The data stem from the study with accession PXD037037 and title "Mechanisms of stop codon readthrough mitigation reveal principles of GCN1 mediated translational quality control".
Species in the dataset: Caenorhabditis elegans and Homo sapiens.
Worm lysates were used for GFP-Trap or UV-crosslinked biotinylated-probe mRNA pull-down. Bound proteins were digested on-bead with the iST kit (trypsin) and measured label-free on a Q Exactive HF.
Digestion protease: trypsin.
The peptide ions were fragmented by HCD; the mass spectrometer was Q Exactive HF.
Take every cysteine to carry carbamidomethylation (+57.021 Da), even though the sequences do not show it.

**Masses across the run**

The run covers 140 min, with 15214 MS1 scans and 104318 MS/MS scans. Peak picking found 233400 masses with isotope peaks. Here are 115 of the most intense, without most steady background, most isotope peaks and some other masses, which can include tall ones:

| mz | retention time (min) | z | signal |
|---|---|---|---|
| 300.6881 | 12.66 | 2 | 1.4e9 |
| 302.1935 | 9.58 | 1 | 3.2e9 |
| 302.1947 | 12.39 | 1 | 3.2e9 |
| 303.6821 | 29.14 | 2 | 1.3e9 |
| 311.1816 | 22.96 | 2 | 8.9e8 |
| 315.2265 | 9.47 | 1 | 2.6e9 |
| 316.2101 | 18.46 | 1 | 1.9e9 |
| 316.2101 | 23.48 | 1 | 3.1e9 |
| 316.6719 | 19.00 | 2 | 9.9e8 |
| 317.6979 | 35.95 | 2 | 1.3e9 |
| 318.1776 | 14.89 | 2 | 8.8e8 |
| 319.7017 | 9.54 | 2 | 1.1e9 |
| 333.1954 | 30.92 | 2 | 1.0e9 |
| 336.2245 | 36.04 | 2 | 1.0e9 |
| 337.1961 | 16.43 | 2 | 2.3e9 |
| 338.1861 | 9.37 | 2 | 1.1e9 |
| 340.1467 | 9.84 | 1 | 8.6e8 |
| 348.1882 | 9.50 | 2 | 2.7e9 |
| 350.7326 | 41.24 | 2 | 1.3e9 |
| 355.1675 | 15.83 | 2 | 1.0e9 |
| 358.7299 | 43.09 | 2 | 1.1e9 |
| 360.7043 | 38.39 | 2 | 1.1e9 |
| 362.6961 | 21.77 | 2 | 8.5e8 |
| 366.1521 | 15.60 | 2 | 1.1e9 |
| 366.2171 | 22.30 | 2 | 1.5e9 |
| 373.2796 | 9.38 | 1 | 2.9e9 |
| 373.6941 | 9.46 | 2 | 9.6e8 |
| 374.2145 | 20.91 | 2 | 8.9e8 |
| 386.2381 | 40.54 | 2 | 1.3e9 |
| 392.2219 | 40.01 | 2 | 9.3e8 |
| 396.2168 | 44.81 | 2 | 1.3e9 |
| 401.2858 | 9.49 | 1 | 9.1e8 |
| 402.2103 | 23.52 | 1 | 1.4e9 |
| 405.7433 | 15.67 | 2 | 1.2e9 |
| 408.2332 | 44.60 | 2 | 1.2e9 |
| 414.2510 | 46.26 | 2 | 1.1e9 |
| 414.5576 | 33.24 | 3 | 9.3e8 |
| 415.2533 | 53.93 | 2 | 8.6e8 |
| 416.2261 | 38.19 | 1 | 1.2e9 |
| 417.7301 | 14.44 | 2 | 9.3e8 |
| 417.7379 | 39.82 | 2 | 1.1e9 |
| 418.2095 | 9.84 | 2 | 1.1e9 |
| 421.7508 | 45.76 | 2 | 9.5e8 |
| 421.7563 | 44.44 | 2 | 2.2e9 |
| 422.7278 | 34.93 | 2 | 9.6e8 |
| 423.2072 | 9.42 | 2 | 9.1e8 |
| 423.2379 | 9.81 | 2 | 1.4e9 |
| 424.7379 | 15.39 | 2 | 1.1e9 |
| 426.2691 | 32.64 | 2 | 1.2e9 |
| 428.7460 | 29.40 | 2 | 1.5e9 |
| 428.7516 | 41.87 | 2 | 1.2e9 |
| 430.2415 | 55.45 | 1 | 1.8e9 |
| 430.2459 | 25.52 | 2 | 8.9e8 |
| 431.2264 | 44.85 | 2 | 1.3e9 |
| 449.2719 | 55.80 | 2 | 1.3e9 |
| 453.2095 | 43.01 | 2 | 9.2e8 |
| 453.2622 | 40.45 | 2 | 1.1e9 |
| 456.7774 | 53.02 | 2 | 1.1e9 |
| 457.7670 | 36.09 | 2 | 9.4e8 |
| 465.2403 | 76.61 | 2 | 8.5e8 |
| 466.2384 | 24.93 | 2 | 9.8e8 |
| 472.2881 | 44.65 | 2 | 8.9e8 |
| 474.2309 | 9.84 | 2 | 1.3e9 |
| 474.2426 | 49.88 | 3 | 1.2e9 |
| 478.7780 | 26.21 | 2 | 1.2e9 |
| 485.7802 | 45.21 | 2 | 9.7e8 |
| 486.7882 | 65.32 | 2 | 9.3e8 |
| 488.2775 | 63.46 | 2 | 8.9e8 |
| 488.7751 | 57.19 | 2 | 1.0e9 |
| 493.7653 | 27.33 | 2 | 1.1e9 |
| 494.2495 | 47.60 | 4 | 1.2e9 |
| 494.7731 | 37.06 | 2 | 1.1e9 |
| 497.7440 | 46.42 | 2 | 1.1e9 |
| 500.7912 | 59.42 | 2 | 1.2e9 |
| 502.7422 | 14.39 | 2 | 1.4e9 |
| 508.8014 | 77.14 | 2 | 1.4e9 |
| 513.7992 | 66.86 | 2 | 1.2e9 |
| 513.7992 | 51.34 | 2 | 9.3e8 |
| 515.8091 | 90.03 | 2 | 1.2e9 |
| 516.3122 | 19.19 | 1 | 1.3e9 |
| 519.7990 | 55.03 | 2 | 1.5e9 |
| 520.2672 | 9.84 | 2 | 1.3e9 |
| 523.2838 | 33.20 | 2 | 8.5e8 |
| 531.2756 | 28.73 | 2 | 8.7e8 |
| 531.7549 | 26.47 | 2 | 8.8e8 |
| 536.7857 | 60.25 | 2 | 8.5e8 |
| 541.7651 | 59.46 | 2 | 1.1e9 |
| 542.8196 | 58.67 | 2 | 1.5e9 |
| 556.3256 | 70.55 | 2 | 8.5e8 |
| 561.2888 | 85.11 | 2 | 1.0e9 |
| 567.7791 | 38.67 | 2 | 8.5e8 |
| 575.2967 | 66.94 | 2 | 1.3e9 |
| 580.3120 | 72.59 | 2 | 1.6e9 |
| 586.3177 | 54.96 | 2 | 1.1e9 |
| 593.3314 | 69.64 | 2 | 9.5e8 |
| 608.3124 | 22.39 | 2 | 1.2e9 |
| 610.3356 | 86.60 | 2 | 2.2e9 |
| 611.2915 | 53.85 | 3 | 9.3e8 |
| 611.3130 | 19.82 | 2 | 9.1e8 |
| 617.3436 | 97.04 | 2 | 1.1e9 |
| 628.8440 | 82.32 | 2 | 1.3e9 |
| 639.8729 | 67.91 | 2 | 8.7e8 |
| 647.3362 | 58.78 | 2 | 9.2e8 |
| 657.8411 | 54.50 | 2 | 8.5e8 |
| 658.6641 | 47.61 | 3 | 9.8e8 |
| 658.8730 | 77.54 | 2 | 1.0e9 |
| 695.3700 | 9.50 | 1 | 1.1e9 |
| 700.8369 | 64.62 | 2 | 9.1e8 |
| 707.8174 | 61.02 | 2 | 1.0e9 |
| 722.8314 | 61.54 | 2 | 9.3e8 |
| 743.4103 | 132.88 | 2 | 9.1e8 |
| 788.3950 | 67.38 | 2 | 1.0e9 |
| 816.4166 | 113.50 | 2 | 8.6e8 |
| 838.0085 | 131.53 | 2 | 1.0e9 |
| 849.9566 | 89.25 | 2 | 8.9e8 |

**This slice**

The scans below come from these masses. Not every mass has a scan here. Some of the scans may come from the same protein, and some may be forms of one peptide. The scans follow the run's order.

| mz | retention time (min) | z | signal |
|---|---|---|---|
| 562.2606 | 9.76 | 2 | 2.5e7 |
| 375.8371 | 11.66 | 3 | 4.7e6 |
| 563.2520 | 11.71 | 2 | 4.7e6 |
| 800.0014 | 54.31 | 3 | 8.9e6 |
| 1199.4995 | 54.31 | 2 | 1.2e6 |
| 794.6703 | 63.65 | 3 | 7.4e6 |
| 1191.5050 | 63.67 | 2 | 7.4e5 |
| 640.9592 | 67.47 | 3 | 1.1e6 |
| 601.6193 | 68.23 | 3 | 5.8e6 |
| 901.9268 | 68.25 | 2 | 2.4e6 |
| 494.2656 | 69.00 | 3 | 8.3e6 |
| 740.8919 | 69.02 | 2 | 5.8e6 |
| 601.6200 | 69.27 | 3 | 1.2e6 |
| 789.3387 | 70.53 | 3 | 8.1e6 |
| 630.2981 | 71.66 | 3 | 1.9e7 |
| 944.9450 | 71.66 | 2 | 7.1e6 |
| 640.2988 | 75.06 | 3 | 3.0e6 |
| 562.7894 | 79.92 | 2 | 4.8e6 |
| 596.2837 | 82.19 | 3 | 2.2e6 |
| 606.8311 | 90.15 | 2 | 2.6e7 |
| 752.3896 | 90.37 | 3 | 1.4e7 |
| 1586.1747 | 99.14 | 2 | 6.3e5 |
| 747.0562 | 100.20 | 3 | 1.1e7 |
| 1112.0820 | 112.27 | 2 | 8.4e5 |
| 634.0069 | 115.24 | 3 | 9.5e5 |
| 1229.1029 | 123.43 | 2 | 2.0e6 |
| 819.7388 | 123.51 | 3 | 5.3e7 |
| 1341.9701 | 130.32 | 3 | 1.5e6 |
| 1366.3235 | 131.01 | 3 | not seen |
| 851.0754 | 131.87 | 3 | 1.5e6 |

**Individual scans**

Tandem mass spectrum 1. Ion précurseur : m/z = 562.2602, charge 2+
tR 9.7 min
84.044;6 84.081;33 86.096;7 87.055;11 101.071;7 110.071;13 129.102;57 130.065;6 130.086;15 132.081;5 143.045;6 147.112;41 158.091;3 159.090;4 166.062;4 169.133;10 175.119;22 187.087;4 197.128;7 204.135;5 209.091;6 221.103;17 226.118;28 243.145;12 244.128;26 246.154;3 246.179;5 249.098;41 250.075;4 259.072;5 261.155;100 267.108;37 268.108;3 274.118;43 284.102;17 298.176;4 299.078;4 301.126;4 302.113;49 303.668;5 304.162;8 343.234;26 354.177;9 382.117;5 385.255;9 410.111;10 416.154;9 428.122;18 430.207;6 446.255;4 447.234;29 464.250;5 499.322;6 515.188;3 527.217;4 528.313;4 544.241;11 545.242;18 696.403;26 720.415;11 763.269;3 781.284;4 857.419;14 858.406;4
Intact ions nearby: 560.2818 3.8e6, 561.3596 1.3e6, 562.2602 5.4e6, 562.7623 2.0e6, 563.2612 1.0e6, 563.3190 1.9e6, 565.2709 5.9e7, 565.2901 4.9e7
Peak labels: none made
First choice: none found

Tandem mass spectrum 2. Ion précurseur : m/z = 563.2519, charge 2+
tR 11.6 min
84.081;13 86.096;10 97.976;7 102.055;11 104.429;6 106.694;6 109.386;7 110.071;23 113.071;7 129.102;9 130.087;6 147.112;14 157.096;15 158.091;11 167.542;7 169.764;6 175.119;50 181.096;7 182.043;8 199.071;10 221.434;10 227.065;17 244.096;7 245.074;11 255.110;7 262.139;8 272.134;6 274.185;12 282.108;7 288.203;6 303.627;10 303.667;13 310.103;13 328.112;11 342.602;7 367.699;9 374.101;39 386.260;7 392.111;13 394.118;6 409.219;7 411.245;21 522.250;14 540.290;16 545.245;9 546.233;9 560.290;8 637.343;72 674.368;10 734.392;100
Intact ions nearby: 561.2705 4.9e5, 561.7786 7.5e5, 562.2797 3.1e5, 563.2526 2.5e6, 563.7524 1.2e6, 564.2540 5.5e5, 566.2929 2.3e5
Peak labels:
175.119 y1 +R
274.185 y2 +V
411.245 y3 +H
540.290 y4 +E
637.343 y5 +P
734.392 y6 +P
367.699 y6(2+)
245.074 b2 +ED
392.111 b3 +M[Oxidation]
158.091 y1-NH3
262.139 y4-NH3(2+)
227.065 b2-H2O
328.112 b3-CH4SO
374.101 b3-H2O
102.055 a1
110.071 imm(H)
First choice: EDM[Oxidation]PPEHVR 0.99

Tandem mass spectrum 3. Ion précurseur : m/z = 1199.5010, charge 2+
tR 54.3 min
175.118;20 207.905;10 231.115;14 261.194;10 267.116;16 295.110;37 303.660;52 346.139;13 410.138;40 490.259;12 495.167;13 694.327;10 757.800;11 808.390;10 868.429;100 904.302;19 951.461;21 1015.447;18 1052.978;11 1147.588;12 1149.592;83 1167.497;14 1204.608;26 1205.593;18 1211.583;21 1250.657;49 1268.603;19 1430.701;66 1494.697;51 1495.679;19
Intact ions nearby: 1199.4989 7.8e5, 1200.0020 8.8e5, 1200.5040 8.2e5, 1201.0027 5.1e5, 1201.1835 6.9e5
Peak labels:
175.118 y1 +R
490.259 y4 +SVE
868.429 y8
1211.583 y11 +PVM[Oxidation]
1268.603 y12 +G
1494.697 y14 +PE
295.110 b2 +M[Oxidation]F
410.138 b3 +D
904.302 b7
951.461 y9-CH4SO
1147.588 y11-CH4SO
1204.608 y12-CH4SO
1430.701 y14-CH4SO
231.115 b2-CH4SO
346.139 b3-CH4SO
267.116 a2
1167.497 p-CH4SO(2+)
495.167 DYTD internal
First choice: M[Oxidation]FDYTDDPEGPVM[Oxidation]PGSHSVER 0.90

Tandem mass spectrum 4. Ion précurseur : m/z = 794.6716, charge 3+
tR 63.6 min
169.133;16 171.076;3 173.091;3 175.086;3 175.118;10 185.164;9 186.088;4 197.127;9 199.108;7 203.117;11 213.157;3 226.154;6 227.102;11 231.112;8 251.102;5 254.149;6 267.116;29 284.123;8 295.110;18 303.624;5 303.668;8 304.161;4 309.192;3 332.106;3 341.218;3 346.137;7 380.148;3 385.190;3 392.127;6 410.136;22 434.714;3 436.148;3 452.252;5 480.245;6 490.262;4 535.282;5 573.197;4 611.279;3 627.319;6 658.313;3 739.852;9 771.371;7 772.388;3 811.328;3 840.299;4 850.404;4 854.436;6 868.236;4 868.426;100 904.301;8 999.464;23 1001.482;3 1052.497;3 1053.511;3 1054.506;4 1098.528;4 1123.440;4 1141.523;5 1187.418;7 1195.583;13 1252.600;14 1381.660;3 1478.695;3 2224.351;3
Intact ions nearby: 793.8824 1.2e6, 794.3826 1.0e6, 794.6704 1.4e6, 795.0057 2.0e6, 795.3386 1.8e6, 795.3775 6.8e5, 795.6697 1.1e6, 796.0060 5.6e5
Against scan 3, the neutral mass is about 15.99 Da lighter. Recurring here: that scan's b2, b3, b7, y1, y4 and y8. Shifted by that mass: scan 3's y11 to 1195.583, y12 to 1252.600, y14 to 1478.695.
Peak labels:
175.118 y1 +R
304.161 y2 +E
490.262 y4 +SV
627.319 y5 +H
771.371 y7 +GS
868.426 y8 +P
434.714 y8(2+)
999.464 y9 +M
1098.528 y10 +V
1195.583 y11 +P
1252.600 y12 +G
1381.660 y13 +E
1478.695 y14 +P
739.852 y14(2+)
295.110 b2 +M[Oxidation]F
410.136 b3 +D
573.197 b4 +Y
904.301 b7 +TDD
1187.418 b10 +PEG
850.404 y8-H2O
231.112 b2-CH4SO
346.137 b3-CH4SO
392.127 b3-H2O
840.299 b7-CH4SO
267.116 a2
169.133 PV-CO internal
197.127 PV internal
199.108 PE-CO internal
227.102 PE internal
254.149 GPV internal
284.123 PEG internal
332.106 TDD internal
385.190 GPVM internal
480.245 PEGPV internal
First choice: M[Oxidation]FDYTDDPEGPVMPGSHSVER 0.99

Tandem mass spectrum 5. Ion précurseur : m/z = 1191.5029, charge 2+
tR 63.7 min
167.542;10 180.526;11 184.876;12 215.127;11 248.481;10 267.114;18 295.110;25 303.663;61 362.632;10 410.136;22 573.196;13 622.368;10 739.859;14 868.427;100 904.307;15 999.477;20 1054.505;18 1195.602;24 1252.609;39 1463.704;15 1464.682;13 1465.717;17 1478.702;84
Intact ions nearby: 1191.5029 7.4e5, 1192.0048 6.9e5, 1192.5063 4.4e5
The same neutral mass as scan 4, at another charge and at about the same time. Recurring here: scan 4's b4, b7, y8, y9, y11, y12, y14 and y14(2+).
Peak labels:
868.427 y8
999.477 y9 +M
1195.602 y11 +PV
1252.609 y12 +G
1478.702 y14 +PE
739.859 y14(2+)
295.110 b2 +M[Oxidation]F
410.136 b3 +D
573.196 b4 +Y
904.307 b7 +TDD
267.114 a2
First choice: M[Oxidation]FDYTDDPEGPVMPGSHSVER 0.90

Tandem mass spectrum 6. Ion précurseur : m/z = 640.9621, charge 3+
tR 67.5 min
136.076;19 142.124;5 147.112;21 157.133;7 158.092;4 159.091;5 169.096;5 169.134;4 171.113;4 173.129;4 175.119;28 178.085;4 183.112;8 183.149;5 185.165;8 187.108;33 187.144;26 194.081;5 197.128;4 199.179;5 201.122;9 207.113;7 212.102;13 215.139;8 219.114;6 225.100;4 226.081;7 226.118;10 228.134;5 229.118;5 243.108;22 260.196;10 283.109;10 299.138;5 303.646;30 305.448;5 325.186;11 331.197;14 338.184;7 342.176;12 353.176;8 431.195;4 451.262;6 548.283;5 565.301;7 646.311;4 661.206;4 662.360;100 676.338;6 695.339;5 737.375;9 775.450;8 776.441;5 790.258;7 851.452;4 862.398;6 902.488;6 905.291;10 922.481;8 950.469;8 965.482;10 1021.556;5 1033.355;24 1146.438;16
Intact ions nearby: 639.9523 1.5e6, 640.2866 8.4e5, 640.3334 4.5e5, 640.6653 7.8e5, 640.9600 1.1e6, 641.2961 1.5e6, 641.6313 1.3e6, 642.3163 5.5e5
Peak labels:
175.119 y1 +R
338.184 y2 +Y
451.262 y3 +L
565.301 y4 +N
662.360 y5 +P
775.450 y6 +I
790.258 b7
905.291 b8 +D
1033.355 b9 +Q
1146.438 b10 +L
158.092 y1-NH3
548.283 y4-NH3
325.186 IPN internal
136.076 imm(Y)
First choice: SGM[Oxidation]SH[Oxidation]EEDQLIPNLYR 0.70

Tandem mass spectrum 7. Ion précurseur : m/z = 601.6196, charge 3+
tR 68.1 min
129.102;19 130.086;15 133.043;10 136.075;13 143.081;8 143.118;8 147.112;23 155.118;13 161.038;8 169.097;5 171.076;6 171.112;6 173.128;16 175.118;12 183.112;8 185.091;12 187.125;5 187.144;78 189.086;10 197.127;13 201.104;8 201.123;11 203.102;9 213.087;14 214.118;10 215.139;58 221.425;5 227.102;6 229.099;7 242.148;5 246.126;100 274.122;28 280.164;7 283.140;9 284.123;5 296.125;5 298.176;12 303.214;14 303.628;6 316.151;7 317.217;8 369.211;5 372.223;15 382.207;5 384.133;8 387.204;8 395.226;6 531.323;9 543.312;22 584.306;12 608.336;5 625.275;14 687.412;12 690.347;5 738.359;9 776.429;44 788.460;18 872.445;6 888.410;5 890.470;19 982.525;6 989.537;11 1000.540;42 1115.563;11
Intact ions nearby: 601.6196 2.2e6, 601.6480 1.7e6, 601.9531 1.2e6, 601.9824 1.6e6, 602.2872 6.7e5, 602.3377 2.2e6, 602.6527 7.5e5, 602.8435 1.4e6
Peak labels:
147.112 y1 +K
317.217 y3 +GI
543.312 y5 +PE
690.347 y6 +M[Oxidation]
143.081 b2 +AA
242.148 b3 +V
625.275 b6 +MHD
738.359 b7 +I
129.102 y1-H2O
130.086 y1-NH3
888.410 y8-CH4SO
First choice: AAVMHDILDM[Oxidation]M[Oxidation]PEGIK 0.90
Likely also present: CILTTVDPDTGVIDRK (3+), giving b2 274.122, y2 303.214, b3 387.204, y4 531.323, y6 687.412, y7 788.460, y9 1000.540, y10 1115.563

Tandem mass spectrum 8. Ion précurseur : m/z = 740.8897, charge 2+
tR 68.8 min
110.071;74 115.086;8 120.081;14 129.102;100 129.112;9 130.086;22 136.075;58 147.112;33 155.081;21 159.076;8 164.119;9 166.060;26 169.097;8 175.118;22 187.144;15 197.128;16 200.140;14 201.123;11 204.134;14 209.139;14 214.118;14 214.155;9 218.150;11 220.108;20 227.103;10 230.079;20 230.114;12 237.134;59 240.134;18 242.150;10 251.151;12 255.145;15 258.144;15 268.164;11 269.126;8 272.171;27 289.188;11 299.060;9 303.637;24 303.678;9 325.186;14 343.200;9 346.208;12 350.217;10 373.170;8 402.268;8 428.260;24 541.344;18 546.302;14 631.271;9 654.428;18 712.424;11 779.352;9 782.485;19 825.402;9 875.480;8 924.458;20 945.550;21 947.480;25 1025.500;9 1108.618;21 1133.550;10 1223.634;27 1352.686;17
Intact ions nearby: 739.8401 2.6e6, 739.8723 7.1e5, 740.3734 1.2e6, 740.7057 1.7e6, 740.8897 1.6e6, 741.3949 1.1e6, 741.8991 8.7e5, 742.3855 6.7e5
Peak labels:
175.118 y1 +R
272.171 y2 +P
428.260 y4 +GV
541.344 y5 +L
654.428 y6 +I
782.485 y7 +Q
945.550 y8 +Y
1108.618 y9 +Y
1223.634 y10 +D
1352.686 y11 +E
258.144 b2 +KE
373.170 b3 +D
255.145 y2-NH3
546.302 y9-NH3(2+)
240.134 b2-H2O
129.112 imm(R)
136.075 imm(Y)
First choice: KEDYYQILGVPR 0.99

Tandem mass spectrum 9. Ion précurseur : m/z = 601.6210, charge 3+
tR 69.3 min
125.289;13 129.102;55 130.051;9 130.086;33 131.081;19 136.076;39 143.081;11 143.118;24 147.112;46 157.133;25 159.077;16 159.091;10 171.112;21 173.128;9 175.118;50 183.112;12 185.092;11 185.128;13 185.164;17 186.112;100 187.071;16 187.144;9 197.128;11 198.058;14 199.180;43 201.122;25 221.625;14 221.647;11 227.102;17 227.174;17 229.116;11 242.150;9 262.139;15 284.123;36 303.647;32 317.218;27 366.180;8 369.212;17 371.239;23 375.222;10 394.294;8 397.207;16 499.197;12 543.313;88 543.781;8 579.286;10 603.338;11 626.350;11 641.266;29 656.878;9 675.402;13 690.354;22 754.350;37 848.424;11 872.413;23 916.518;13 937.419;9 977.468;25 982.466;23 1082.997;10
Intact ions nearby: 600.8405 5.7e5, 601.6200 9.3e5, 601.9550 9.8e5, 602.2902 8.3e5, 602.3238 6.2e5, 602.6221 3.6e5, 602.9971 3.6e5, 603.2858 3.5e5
Same precursor as scan 7. A modification may sit on another residue here, which would move the fragments between the two sites. The peaks in common include that scan's b2, b3, y1, y3, y5 and y6.
Peak labels:
147.112 y1 +K
317.218 y3 +GI
543.313 y5 +PE
690.354 y6 +M[Oxidation]
143.081 b2 +AA
242.150 b3 +V
641.266 b6 +M[Oxidation]HD
754.350 b7 +I
982.466 b9 +LD
129.102 y1-H2O
130.086 y1-NH3
626.350 y6-CH4SO
872.413 y8-CH4SO
284.123 PEG internal
397.207 PEGI internal
499.197 VM[Oxidation]HD internal
First choice: AAVM[Oxidation]HDILDMM[Oxidation]PEGIK 0.85 / AAVM[Oxidation]HDILDM[Oxidation]MPEGIK 0.10
The peaks do not settle the modification site.

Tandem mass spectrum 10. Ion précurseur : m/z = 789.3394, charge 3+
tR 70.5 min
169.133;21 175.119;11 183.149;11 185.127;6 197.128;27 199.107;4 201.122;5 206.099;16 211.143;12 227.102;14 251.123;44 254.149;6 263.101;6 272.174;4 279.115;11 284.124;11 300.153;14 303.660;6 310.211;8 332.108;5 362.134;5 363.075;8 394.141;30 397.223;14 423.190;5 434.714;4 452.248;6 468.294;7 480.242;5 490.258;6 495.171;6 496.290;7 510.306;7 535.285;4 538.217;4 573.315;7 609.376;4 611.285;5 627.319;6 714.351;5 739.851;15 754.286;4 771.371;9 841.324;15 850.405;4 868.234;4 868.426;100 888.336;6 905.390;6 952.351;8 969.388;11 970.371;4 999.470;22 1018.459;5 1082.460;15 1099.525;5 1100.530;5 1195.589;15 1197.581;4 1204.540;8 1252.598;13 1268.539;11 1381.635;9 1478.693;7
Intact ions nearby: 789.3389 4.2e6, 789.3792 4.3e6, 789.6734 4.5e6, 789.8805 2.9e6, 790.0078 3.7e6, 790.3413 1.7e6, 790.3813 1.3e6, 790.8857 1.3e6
Relative to scan 5, the neutral mass is about 15.99 Da lighter. Shared peaks include scan 5's y8, y9, y11, y12, y14 and y14(2+). Moved by the same mass: that scan's b2 to 279.115, b3 to 394.141.
Peak labels:
175.119 y1 +R
490.258 y4 +SVE
627.319 y5 +H
714.351 y6 +S
771.371 y7 +G
868.426 y8 +P
434.714 y8(2+)
999.470 y9 +M
1195.589 y11 +PV
1252.598 y12 +G
1381.635 y13 +E
1478.693 y14 +P
739.851 y14(2+)
905.390 y17(2+) +TDD
279.115 b2 +MF
394.141 b3 +D
850.405 y8-H2O
251.123 a2
199.107 PE-CO internal
227.102 PE internal
254.149 GPV internal
263.101 FD internal
284.124 PEG internal
332.108 TDD internal
480.242 PEGPV internal
495.171 DYTD internal
611.285 PEGPVM internal
First choice: MFDYTDDPEGPVMPGSHSVER 0.99
Likely also present: VPLWLQSSEDM[Oxidation]EK (2+), giving b2 197.128, b3 310.211, y3 423.190, b4 496.290, y4 538.217, b5 609.376, y6 754.286, y7 841.324, y9 1082.460, y10 1268.539

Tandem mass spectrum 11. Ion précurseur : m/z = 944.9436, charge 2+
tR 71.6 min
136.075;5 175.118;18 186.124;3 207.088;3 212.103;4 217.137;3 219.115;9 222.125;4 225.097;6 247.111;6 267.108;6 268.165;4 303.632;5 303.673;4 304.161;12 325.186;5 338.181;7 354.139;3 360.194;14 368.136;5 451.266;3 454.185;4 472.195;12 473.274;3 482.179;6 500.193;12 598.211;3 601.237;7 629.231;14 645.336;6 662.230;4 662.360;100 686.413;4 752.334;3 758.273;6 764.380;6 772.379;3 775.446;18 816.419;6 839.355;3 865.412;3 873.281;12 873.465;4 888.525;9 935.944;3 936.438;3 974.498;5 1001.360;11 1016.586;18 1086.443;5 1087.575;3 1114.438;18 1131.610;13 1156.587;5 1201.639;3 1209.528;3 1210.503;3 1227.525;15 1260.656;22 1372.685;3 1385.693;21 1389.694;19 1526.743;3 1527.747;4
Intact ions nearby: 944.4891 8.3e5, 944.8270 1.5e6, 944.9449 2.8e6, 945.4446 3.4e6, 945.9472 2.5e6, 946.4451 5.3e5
Peak labels:
175.118 y1 +R
338.181 y2 +Y
451.266 y3 +L
662.360 y5 +PN
775.446 y6 +I
888.525 y7 +L
1016.586 y8 +Q
1131.610 y9 +D
1260.656 y10 +E
1389.694 y11 +E
1526.743 y12 +H
500.193 b5
629.231 b6 +E
758.273 b7 +E
1001.360 b9 +DQ
1114.438 b10 +L
1227.525 b11 +I
645.336 y5-NH3
1372.685 y11-NH3
482.179 b5-H2O
1209.528 b11-H2O
1210.503 b11-NH3
472.195 a5
601.237 a6
1086.443 a10
935.944 p-H2O(2+)
936.438 p-NH3(2+)
207.088 SH-H2O internal
212.103 PN internal
225.097 SH internal
267.108 HE internal
325.186 IPN internal
354.139 SHE internal
136.075 imm(Y)
1527.747 y12 M+1
First choice: SGMSHEEDQLIPNLYR 0.99

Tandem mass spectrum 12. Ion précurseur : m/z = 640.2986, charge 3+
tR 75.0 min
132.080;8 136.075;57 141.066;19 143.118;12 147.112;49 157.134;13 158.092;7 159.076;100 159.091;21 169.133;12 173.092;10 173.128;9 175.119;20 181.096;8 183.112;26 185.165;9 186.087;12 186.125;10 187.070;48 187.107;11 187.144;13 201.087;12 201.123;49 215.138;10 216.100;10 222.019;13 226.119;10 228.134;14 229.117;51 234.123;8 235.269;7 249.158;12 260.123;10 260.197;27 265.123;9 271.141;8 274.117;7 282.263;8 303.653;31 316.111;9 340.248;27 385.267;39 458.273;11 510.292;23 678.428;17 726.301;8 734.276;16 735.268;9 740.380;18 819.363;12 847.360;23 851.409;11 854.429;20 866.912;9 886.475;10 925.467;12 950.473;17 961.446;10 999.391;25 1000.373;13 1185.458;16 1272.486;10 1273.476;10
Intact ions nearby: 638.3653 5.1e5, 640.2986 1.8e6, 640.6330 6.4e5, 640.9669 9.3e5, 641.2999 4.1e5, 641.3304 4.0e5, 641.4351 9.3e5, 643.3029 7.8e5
Peak labels:
147.112 y1 +K
260.197 y2 +L
510.292 y4 +SY
740.380 y6 +TE
854.429 y7 +N
925.467 y8 +A
866.912 y14(2+)
187.070 b2 +DA
316.111 b3 +E
734.276 b6 +M[Oxidation]DR
847.360 b7 +I
159.076 a2
819.363 a7
136.075 imm(Y)
First choice: DAEM[Oxidation]DRIFANTESYLK 0.99

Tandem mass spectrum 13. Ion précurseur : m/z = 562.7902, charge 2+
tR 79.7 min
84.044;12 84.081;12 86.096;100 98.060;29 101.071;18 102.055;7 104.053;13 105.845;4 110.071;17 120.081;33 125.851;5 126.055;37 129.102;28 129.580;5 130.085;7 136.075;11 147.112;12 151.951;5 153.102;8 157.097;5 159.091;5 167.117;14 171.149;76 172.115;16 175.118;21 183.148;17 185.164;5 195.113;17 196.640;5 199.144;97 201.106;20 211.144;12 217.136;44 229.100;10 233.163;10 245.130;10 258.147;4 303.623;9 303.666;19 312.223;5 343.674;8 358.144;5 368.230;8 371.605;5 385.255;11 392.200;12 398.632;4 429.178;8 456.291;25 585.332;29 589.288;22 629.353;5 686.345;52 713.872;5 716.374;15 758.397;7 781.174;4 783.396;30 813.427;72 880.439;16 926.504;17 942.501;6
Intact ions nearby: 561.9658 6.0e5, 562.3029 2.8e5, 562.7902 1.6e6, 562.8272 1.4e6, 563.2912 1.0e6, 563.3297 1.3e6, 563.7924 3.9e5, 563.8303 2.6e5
Peak labels:
175.118 y1 +R
589.288 y4 +PMW
686.345 y5 +P
343.674 y5(2+)
783.396 y6 +P
392.200 y6(2+)
880.439 y7 +P
245.130 b2 +ML
217.136 a2
86.096 imm(L/I)
104.053 imm(M)
159.091 imm(W)
First choice: MLPPPPMWR 0.99

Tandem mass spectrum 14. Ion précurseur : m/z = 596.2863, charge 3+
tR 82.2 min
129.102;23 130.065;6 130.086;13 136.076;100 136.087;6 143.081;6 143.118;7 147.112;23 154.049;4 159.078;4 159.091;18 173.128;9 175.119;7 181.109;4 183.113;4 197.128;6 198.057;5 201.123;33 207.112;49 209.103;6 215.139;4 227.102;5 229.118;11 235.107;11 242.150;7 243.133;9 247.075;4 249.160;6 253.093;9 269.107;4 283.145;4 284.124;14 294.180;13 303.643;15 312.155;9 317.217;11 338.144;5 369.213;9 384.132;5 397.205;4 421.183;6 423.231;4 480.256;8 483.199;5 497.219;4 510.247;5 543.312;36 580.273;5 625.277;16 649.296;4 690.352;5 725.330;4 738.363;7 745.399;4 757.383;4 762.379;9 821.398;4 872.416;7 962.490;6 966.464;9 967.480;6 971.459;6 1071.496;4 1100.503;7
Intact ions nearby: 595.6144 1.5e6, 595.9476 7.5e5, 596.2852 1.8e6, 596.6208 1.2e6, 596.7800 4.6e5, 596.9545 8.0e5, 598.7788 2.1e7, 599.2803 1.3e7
Relative to scan 7, this peptide measures about 16.00 Da lighter. The peaks in common include that scan's b2, b3, b6, b7, y1, y3, y5 and y6.
Peak labels:
147.112 y1 +K
317.217 y3 +GI
543.312 y5 +PE
690.352 y6 +M[Oxidation]
821.398 y7 +M
143.081 b2 +AA
242.150 b3 +V
510.247 b5 +MH
625.277 b6 +D
738.363 b7 +I
966.464 b9 +LD
129.102 y1-H2O
130.086 y1-NH3
872.416 y8-CH4SO
284.124 PEG internal
384.132 MHD internal
397.205 PEGI internal
483.199 VMHD internal
497.219 MHDI internal
First choice: AAVMHDILDMM[Oxidation]PEGIK 0.95 / AAVMHDILDM[Oxidation]MPEGIK 0.05
The peaks do not settle the modification site.

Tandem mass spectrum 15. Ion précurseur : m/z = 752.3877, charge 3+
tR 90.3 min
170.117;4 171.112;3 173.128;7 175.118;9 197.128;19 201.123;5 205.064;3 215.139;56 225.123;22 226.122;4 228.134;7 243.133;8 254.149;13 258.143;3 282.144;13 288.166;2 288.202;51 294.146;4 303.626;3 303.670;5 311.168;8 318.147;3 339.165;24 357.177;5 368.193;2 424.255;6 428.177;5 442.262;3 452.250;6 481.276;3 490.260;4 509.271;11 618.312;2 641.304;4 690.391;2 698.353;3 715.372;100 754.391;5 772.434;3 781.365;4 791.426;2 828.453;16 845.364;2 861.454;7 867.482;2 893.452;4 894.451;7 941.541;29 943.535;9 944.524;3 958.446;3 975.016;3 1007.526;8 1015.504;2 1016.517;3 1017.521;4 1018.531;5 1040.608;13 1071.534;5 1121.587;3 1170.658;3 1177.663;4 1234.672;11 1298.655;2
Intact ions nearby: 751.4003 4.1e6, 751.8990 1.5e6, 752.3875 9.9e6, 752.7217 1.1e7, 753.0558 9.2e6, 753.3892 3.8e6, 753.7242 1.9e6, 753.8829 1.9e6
Peak labels:
175.118 y1 +R
288.202 y2 +L
490.260 y4 +SD
618.312 y5 +Q
715.372 y6 +P
828.453 y7 +I
941.541 y8 +L
1040.608 y9 +V
1177.663 y10 +H
791.426 y14(2+)
893.452 y16(2+) +GM[Oxidation]
243.133 b2 +EI
357.177 b4 +GG
861.454 y16-CH4SO(2+)
225.123 b2-H2O
282.144 b3-H2O
339.165 b4-H2O
452.250 b5-H2O
509.271 b6-H2O
215.139 a2
171.112 IG internal
173.128 LS-CO internal
201.123 LS internal
205.064 GM[Oxidation] internal
228.134 IGG internal
318.147 LGM[Oxidation] internal
428.177 PQSD internal
First choice: EIGGLGM[Oxidation]LSM[Oxidation]GHVLIPQSDLR 0.50 / ELGGLGM[Oxidation]LSM[Oxidation]GHVLIPQSDLR 0.50
The I/L forms fit the peaks equally well.

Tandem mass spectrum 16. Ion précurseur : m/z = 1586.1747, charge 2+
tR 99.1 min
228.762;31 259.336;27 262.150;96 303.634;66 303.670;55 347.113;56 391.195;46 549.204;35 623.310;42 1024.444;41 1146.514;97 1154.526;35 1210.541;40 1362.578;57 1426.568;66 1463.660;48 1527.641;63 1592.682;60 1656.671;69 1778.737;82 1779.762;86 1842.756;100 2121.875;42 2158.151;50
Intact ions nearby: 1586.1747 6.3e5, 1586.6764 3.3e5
Peak labels:
262.150 y2 +SR
391.195 y3 +E
1024.444 y8
1210.541 y10 +GE
1426.568 y12 +SE
1527.641 y13 +T
1656.671 y14 +E
1842.756 y15 +W
347.113 b2 +WC
1146.514 y10-CH4SO
1592.682 y14-CH4SO
First choice: WCQGIN[Deamidated]NLQDVWETSEGECNVM[Oxidation]LESR 0.30 / WCQGINN[Deamidated]LQDVWETSEGECNVM[Oxidation]LESR 0.20 / WCQGINNLQDVWETSEGECNVM[Oxidation]LESR selected as M+1 0.20 / WCQ[Deamidated]GINNLQDVWETSEGECNVM[Oxidation]LESR 0.10
The extra dalton could be deamidation or an isotope peak.

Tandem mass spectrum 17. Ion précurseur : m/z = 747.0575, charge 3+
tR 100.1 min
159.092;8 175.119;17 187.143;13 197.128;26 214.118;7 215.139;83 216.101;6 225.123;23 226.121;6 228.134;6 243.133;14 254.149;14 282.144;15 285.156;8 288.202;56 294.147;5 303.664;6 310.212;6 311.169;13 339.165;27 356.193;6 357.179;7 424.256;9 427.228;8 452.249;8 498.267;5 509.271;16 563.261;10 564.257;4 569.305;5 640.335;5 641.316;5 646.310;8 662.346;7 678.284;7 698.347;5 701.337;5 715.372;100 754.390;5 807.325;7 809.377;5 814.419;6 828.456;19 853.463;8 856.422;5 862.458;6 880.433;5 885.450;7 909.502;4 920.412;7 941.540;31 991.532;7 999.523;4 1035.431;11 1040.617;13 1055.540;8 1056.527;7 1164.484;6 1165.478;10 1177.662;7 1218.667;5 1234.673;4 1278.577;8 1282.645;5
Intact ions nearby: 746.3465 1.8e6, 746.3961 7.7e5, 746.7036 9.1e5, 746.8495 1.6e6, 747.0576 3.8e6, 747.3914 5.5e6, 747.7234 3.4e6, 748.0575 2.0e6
Peak labels:
175.119 y1 +R
288.202 y2 +L
715.372 y6
828.456 y7 +I
941.540 y8 +L
1040.617 y9 +V
1177.662 y10 +H
885.450 y16(2+)
243.133 b2 +EI
357.179 b4 +GG
698.347 y6-NH3
225.123 b2-H2O
282.144 b3-H2O
339.165 b4-H2O
452.249 b5-H2O
509.271 b6-H2O
856.422 b9-H2O
215.139 a2
228.134 IGG internal
285.156 GGLG internal
First choice: EIGGLGM[Oxidation]LSMGHVLIPQSDLR 0.60 / EIGGLGMLSM[Oxidation]GHVLIPQSDLR 0.20 / ELGGLGMLSM[Oxidation]GHVLIPQSDLR 0.20
Likely also present: LTLEDLEDSWDR (2+), giving y5 678.284, y6 807.325, b7 814.419, y7 920.412, y8 1035.431, y9 1164.484

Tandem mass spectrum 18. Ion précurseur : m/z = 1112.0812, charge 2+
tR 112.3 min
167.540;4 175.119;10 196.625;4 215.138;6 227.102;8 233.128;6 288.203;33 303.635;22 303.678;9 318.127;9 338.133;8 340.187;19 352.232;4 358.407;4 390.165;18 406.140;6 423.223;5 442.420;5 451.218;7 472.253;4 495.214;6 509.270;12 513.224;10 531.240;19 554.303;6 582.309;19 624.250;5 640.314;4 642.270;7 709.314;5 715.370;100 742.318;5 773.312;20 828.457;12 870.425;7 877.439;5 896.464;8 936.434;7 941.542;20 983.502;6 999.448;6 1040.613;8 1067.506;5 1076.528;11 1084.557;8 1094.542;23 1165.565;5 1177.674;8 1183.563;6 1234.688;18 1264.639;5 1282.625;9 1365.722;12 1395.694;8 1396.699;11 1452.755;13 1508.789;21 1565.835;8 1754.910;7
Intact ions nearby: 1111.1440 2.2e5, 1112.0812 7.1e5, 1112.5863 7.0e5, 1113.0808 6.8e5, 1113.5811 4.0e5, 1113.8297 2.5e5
Peak labels:
175.119 y1 +R
288.203 y2 +L
715.370 y6
828.457 y7 +I
941.542 y8 +L
1040.613 y9 +V
1177.674 y10 +H
1234.688 y11 +G
1365.722 y12 +M
1452.755 y13 +S
1565.835 y14 +L
1183.563 b12
1282.625 b13 +V
1395.694 b14 +L
1508.789 b15 +I
472.253 y4-H2O
509.270 b6-H2O
640.314 b7-H2O
1165.565 b12-H2O
215.138 a2
1396.699 b14 M+1
First choice: EIGGLGMLSMGHVLIPQSDLR 0.50 / ELGGLGMLSMGHVLIPQSDLR 0.50
The I/L forms fit the peaks equally well.

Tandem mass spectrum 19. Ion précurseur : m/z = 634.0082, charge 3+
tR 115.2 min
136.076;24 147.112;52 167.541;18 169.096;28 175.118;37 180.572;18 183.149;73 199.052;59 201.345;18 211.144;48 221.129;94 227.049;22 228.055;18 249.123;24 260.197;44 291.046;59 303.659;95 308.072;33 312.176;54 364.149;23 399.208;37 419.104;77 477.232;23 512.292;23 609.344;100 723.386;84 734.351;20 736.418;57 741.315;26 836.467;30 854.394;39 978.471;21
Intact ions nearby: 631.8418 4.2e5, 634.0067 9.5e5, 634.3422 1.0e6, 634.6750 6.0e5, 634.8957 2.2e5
Peak labels:
175.118 y1 +R
312.176 y2 +H
399.208 y3 +S
512.292 y4 +I
609.344 y5 +P
723.386 y6 +N
836.467 y7 +I
211.144 b2 +LP
183.149 a2
136.076 imm(Y)
First choice: LPAFYFDPLINPISHR 0.99

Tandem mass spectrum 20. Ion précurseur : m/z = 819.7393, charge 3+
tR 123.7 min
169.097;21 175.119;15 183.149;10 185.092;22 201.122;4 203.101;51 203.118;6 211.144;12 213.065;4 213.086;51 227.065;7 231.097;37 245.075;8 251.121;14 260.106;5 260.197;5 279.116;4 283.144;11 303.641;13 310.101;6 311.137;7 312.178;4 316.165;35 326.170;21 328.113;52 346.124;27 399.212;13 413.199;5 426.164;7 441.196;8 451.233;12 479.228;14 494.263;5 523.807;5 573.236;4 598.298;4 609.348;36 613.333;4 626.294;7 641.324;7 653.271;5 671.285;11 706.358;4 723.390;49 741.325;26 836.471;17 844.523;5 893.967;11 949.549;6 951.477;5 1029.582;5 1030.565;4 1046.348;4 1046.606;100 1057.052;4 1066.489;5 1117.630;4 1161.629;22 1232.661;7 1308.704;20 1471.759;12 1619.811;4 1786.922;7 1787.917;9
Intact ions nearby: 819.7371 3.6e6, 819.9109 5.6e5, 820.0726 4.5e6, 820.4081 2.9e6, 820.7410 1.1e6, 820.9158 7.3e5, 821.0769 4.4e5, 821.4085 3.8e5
Against scan 19, the neutral mass is about 557.19 Da heavier. Shared peaks include that scan's y1, y2, y3, y5, y6 and y7.
Peak labels:
175.119 y1 +R
312.178 y2 +H
399.212 y3 +S
609.348 y5 +PI
723.390 y6 +N
836.471 y7 +I
949.549 y8 +L
1046.606 y9 +P
523.807 y9(2+)
1161.629 y10 +D
1308.704 y11 +F
1471.759 y12 +Y
1786.922 y15 +PAF
893.967 y15(2+)
231.097 b2 +TE
346.124 b3 +D
671.285 b6 +PDL
706.358 y6-NH3
1029.582 y9-NH3
213.086 b2-H2O
328.113 b3-H2O
653.271 b6-H2O
203.101 a2
169.097 PA internal
183.149 LP-CO internal
201.122 IS internal
211.144 LP internal
227.065 ED-H2O internal
245.075 ED internal
283.144 FY-CO internal
311.137 FY internal
316.165 PAF internal
326.170 PDL internal
426.164 YFD internal
441.196 DPDL internal
479.228 PAFY internal
494.263 PDLPA internal
573.236 FYFD internal
626.294 PAFYF internal
641.324 PDLPAF internal
741.325 PAFYFD internal
1787.917 y15 M+1
First choice: TEDPDLPAFYFDPLINPISHR 0.99

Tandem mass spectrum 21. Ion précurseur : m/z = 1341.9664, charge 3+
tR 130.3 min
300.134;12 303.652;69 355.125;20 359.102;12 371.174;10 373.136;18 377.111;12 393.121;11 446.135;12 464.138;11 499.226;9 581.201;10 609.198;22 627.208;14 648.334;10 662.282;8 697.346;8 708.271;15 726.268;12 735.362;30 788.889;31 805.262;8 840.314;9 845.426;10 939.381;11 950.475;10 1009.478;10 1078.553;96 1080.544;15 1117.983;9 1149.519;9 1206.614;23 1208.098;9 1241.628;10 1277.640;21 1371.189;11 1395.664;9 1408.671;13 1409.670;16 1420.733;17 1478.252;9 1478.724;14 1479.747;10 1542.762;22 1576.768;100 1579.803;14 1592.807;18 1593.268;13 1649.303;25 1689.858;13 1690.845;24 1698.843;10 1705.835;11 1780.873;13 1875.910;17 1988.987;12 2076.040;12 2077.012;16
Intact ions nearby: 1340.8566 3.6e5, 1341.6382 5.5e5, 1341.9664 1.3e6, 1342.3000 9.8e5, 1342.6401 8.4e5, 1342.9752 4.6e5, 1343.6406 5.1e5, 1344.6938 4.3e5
Peak labels:
648.334 y5
735.362 y6 +S
1078.553 y9 +PFV
1206.614 y10 +Q
1277.640 y11 +A
1408.671 y12 +M
1479.747 y13 +A
1576.768 y14 +P
788.889 y14(2+)
1689.858 y15 +I
845.426 y15(2+)
1875.910 y17 +GE
1988.987 y18 +L
2076.040 y19 +S
1371.189 y26(2+)
1420.733 y27(2+) +V
1478.252 y28(2+) +D
1542.762 y29(2+) +E
1649.303 y31(2+) +NV
1698.843 y32(2+) +V
377.111 b3 +DTC
464.138 b4 +S
627.208 b5 +Y
726.268 b6 +V
840.314 b7 +N
939.381 b8 +V
359.102 b3-H2O
446.135 b4-H2O
609.198 b5-H2O
708.271 b6-H2O
300.134 PAM internal
371.174 PAMA internal
1409.670 y12 M+1
First choice: DTCSYVNVEDVSGAISHLSLGEIPAMAQPFVSSEERK selected as M+1 0.99

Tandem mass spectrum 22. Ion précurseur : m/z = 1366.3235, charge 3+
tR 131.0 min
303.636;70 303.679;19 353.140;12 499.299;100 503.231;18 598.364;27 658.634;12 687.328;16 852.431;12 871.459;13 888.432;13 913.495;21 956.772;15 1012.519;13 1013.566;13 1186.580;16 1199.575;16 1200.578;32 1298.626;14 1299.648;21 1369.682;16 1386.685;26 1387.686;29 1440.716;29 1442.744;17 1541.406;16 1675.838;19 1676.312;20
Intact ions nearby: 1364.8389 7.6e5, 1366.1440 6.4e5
Peak labels:
499.299 y4
598.364 y5 +V
1200.578 y10
1299.648 y11 +V
1386.685 y12 +S
1298.626 b11
1369.682 b12 +A
1440.716 b13 +A
1387.686 y12 M+1
First choice: FLSDLVNCHVIAAPSMVAM[Oxidation]FENFVSVTQEEDVPQVR selected as M+2 0.30 / FLSDLVNCHVIAAPSM[Oxidation]VAMFENFVSVTQEEDVPQVR selected as M+2 0.25
The peaks do not settle the modification site.

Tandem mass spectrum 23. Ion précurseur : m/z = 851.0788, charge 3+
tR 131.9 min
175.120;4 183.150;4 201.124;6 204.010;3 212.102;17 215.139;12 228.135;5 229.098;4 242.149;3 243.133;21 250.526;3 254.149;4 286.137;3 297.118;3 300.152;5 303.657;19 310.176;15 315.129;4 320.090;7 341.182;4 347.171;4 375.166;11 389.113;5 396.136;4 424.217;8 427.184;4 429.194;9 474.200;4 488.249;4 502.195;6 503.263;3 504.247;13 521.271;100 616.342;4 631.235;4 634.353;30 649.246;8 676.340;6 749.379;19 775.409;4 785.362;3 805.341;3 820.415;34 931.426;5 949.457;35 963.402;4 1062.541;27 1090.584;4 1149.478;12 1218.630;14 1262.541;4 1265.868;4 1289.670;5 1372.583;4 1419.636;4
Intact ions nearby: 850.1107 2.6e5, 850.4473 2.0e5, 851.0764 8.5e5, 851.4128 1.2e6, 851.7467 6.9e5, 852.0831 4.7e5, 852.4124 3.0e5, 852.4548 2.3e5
Peak labels: none made
First choice: no peptide assigned

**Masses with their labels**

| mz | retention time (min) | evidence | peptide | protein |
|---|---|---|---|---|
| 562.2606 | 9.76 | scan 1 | unlabelled | - |
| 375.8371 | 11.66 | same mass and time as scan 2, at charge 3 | EDM[Oxidation]PPEHVR | PRPF8 |
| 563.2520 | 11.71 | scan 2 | EDM[Oxidation]PPEHVR | PRPF8 |
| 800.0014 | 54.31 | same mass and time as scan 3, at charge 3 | M[Oxidation]FDYTDDPEGPVM[Oxidation]PGSHSVER | NCBP1 |
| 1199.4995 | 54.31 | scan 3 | M[Oxidation]FDYTDDPEGPVM[Oxidation]PGSHSVER | NCBP1 |
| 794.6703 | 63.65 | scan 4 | M[Oxidation]FDYTDDPEGPVMPGSHSVER | NCBP1 |
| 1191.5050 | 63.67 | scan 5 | M[Oxidation]FDYTDDPEGPVMPGSHSVER | NCBP1 |
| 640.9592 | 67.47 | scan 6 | SGM[Oxidation]SH[Oxidation]EEDQLIPNLYR (uncertain) | PRPF8, if the peptide is right |
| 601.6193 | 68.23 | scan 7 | AAVMHDILDM[Oxidation]M[Oxidation]PEGIK | PRPF8 |
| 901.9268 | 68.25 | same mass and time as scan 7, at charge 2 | AAVMHDILDM[Oxidation]M[Oxidation]PEGIK | PRPF8 |
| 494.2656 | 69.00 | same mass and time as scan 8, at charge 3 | KEDYYQILGVPR | DNAJA3 |
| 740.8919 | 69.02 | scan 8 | KEDYYQILGVPR | DNAJA3 |
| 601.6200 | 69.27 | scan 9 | AAVM[Oxidation]HDILDMM[Oxidation]PEGIK (site uncertain) | PRPF8 |
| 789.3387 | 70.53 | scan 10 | MFDYTDDPEGPVMPGSHSVER | NCBP1 |
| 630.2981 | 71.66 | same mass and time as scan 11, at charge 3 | SGMSHEEDQLIPNLYR | PRPF8 |
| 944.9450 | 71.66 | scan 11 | SGMSHEEDQLIPNLYR | PRPF8 |
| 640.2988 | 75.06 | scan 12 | DAEM[Oxidation]DRIFANTESYLK | NCBP1 |
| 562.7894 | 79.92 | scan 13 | MLPPPPMWR | RNPS1 |
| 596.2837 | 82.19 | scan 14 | AAVMHDILDMM[Oxidation]PEGIK (site uncertain) | PRPF8 |
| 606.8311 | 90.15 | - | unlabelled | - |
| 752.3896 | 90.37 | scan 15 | EIGGLGM[Oxidation]LSM[Oxidation]GHVLIPQSDLR (I or L uncertain) | PRPF8 (or a close relative) |
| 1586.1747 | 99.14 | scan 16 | WCQGIN[Deamidated]NLQDVWETSEGECNVM[Oxidation]LESR (only a guess) | PRPF8, if the peptide is right |
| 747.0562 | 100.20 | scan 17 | EIGGLGM[Oxidation]LSMGHVLIPQSDLR (site uncertain) | PRPF8 (or a close relative) |
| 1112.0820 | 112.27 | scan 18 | EIGGLGMLSMGHVLIPQSDLR (I or L uncertain) | PRPF8 (or a close relative) |
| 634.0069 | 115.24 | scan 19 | LPAFYFDPLINPISHR | PRPF8 |
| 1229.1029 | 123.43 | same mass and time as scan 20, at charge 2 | TEDPDLPAFYFDPLINPISHR | PRPF8 |
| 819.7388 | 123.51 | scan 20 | TEDPDLPAFYFDPLINPISHR | PRPF8 |
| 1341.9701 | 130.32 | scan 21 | DTCSYVNVEDVSGAISHLSLGEIPAMAQPFVSSEERK selected as M+1 | a variant or close relative of GYG1 |
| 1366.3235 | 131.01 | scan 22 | FLSDLVNCHVIAAPSMVAM[Oxidation]FENFVSVTQEEDVPQVR selected as M+2 (only a guess) | NCBP1, if the peptide is right |
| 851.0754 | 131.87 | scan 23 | unlabelled | - |

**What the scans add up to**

- Scans 2, 7, 9, 11, 14, 15, 17, 18, 19 and 20: 6 peptides of Pre-mRNA-processing-splicing factor 8 (PRPF8, Q6P2Q9, Homo sapiens). These scans cover residues 59-67, 342-362, 687-702, 1321-1341 and 1355-1370 of its 2335 residues. 1 of the peptides could also come from a close relative. Scans 6 and 16 may belong here too.
- Scans 3, 4, 5, 10 and 12: 2 peptides of Nuclear cap-binding protein subunit 1 (NCBP1, Q09161, Homo sapiens). These scans cover residues 189-204 and 291-311 of its 790 residues. Scan 22 may belong here too.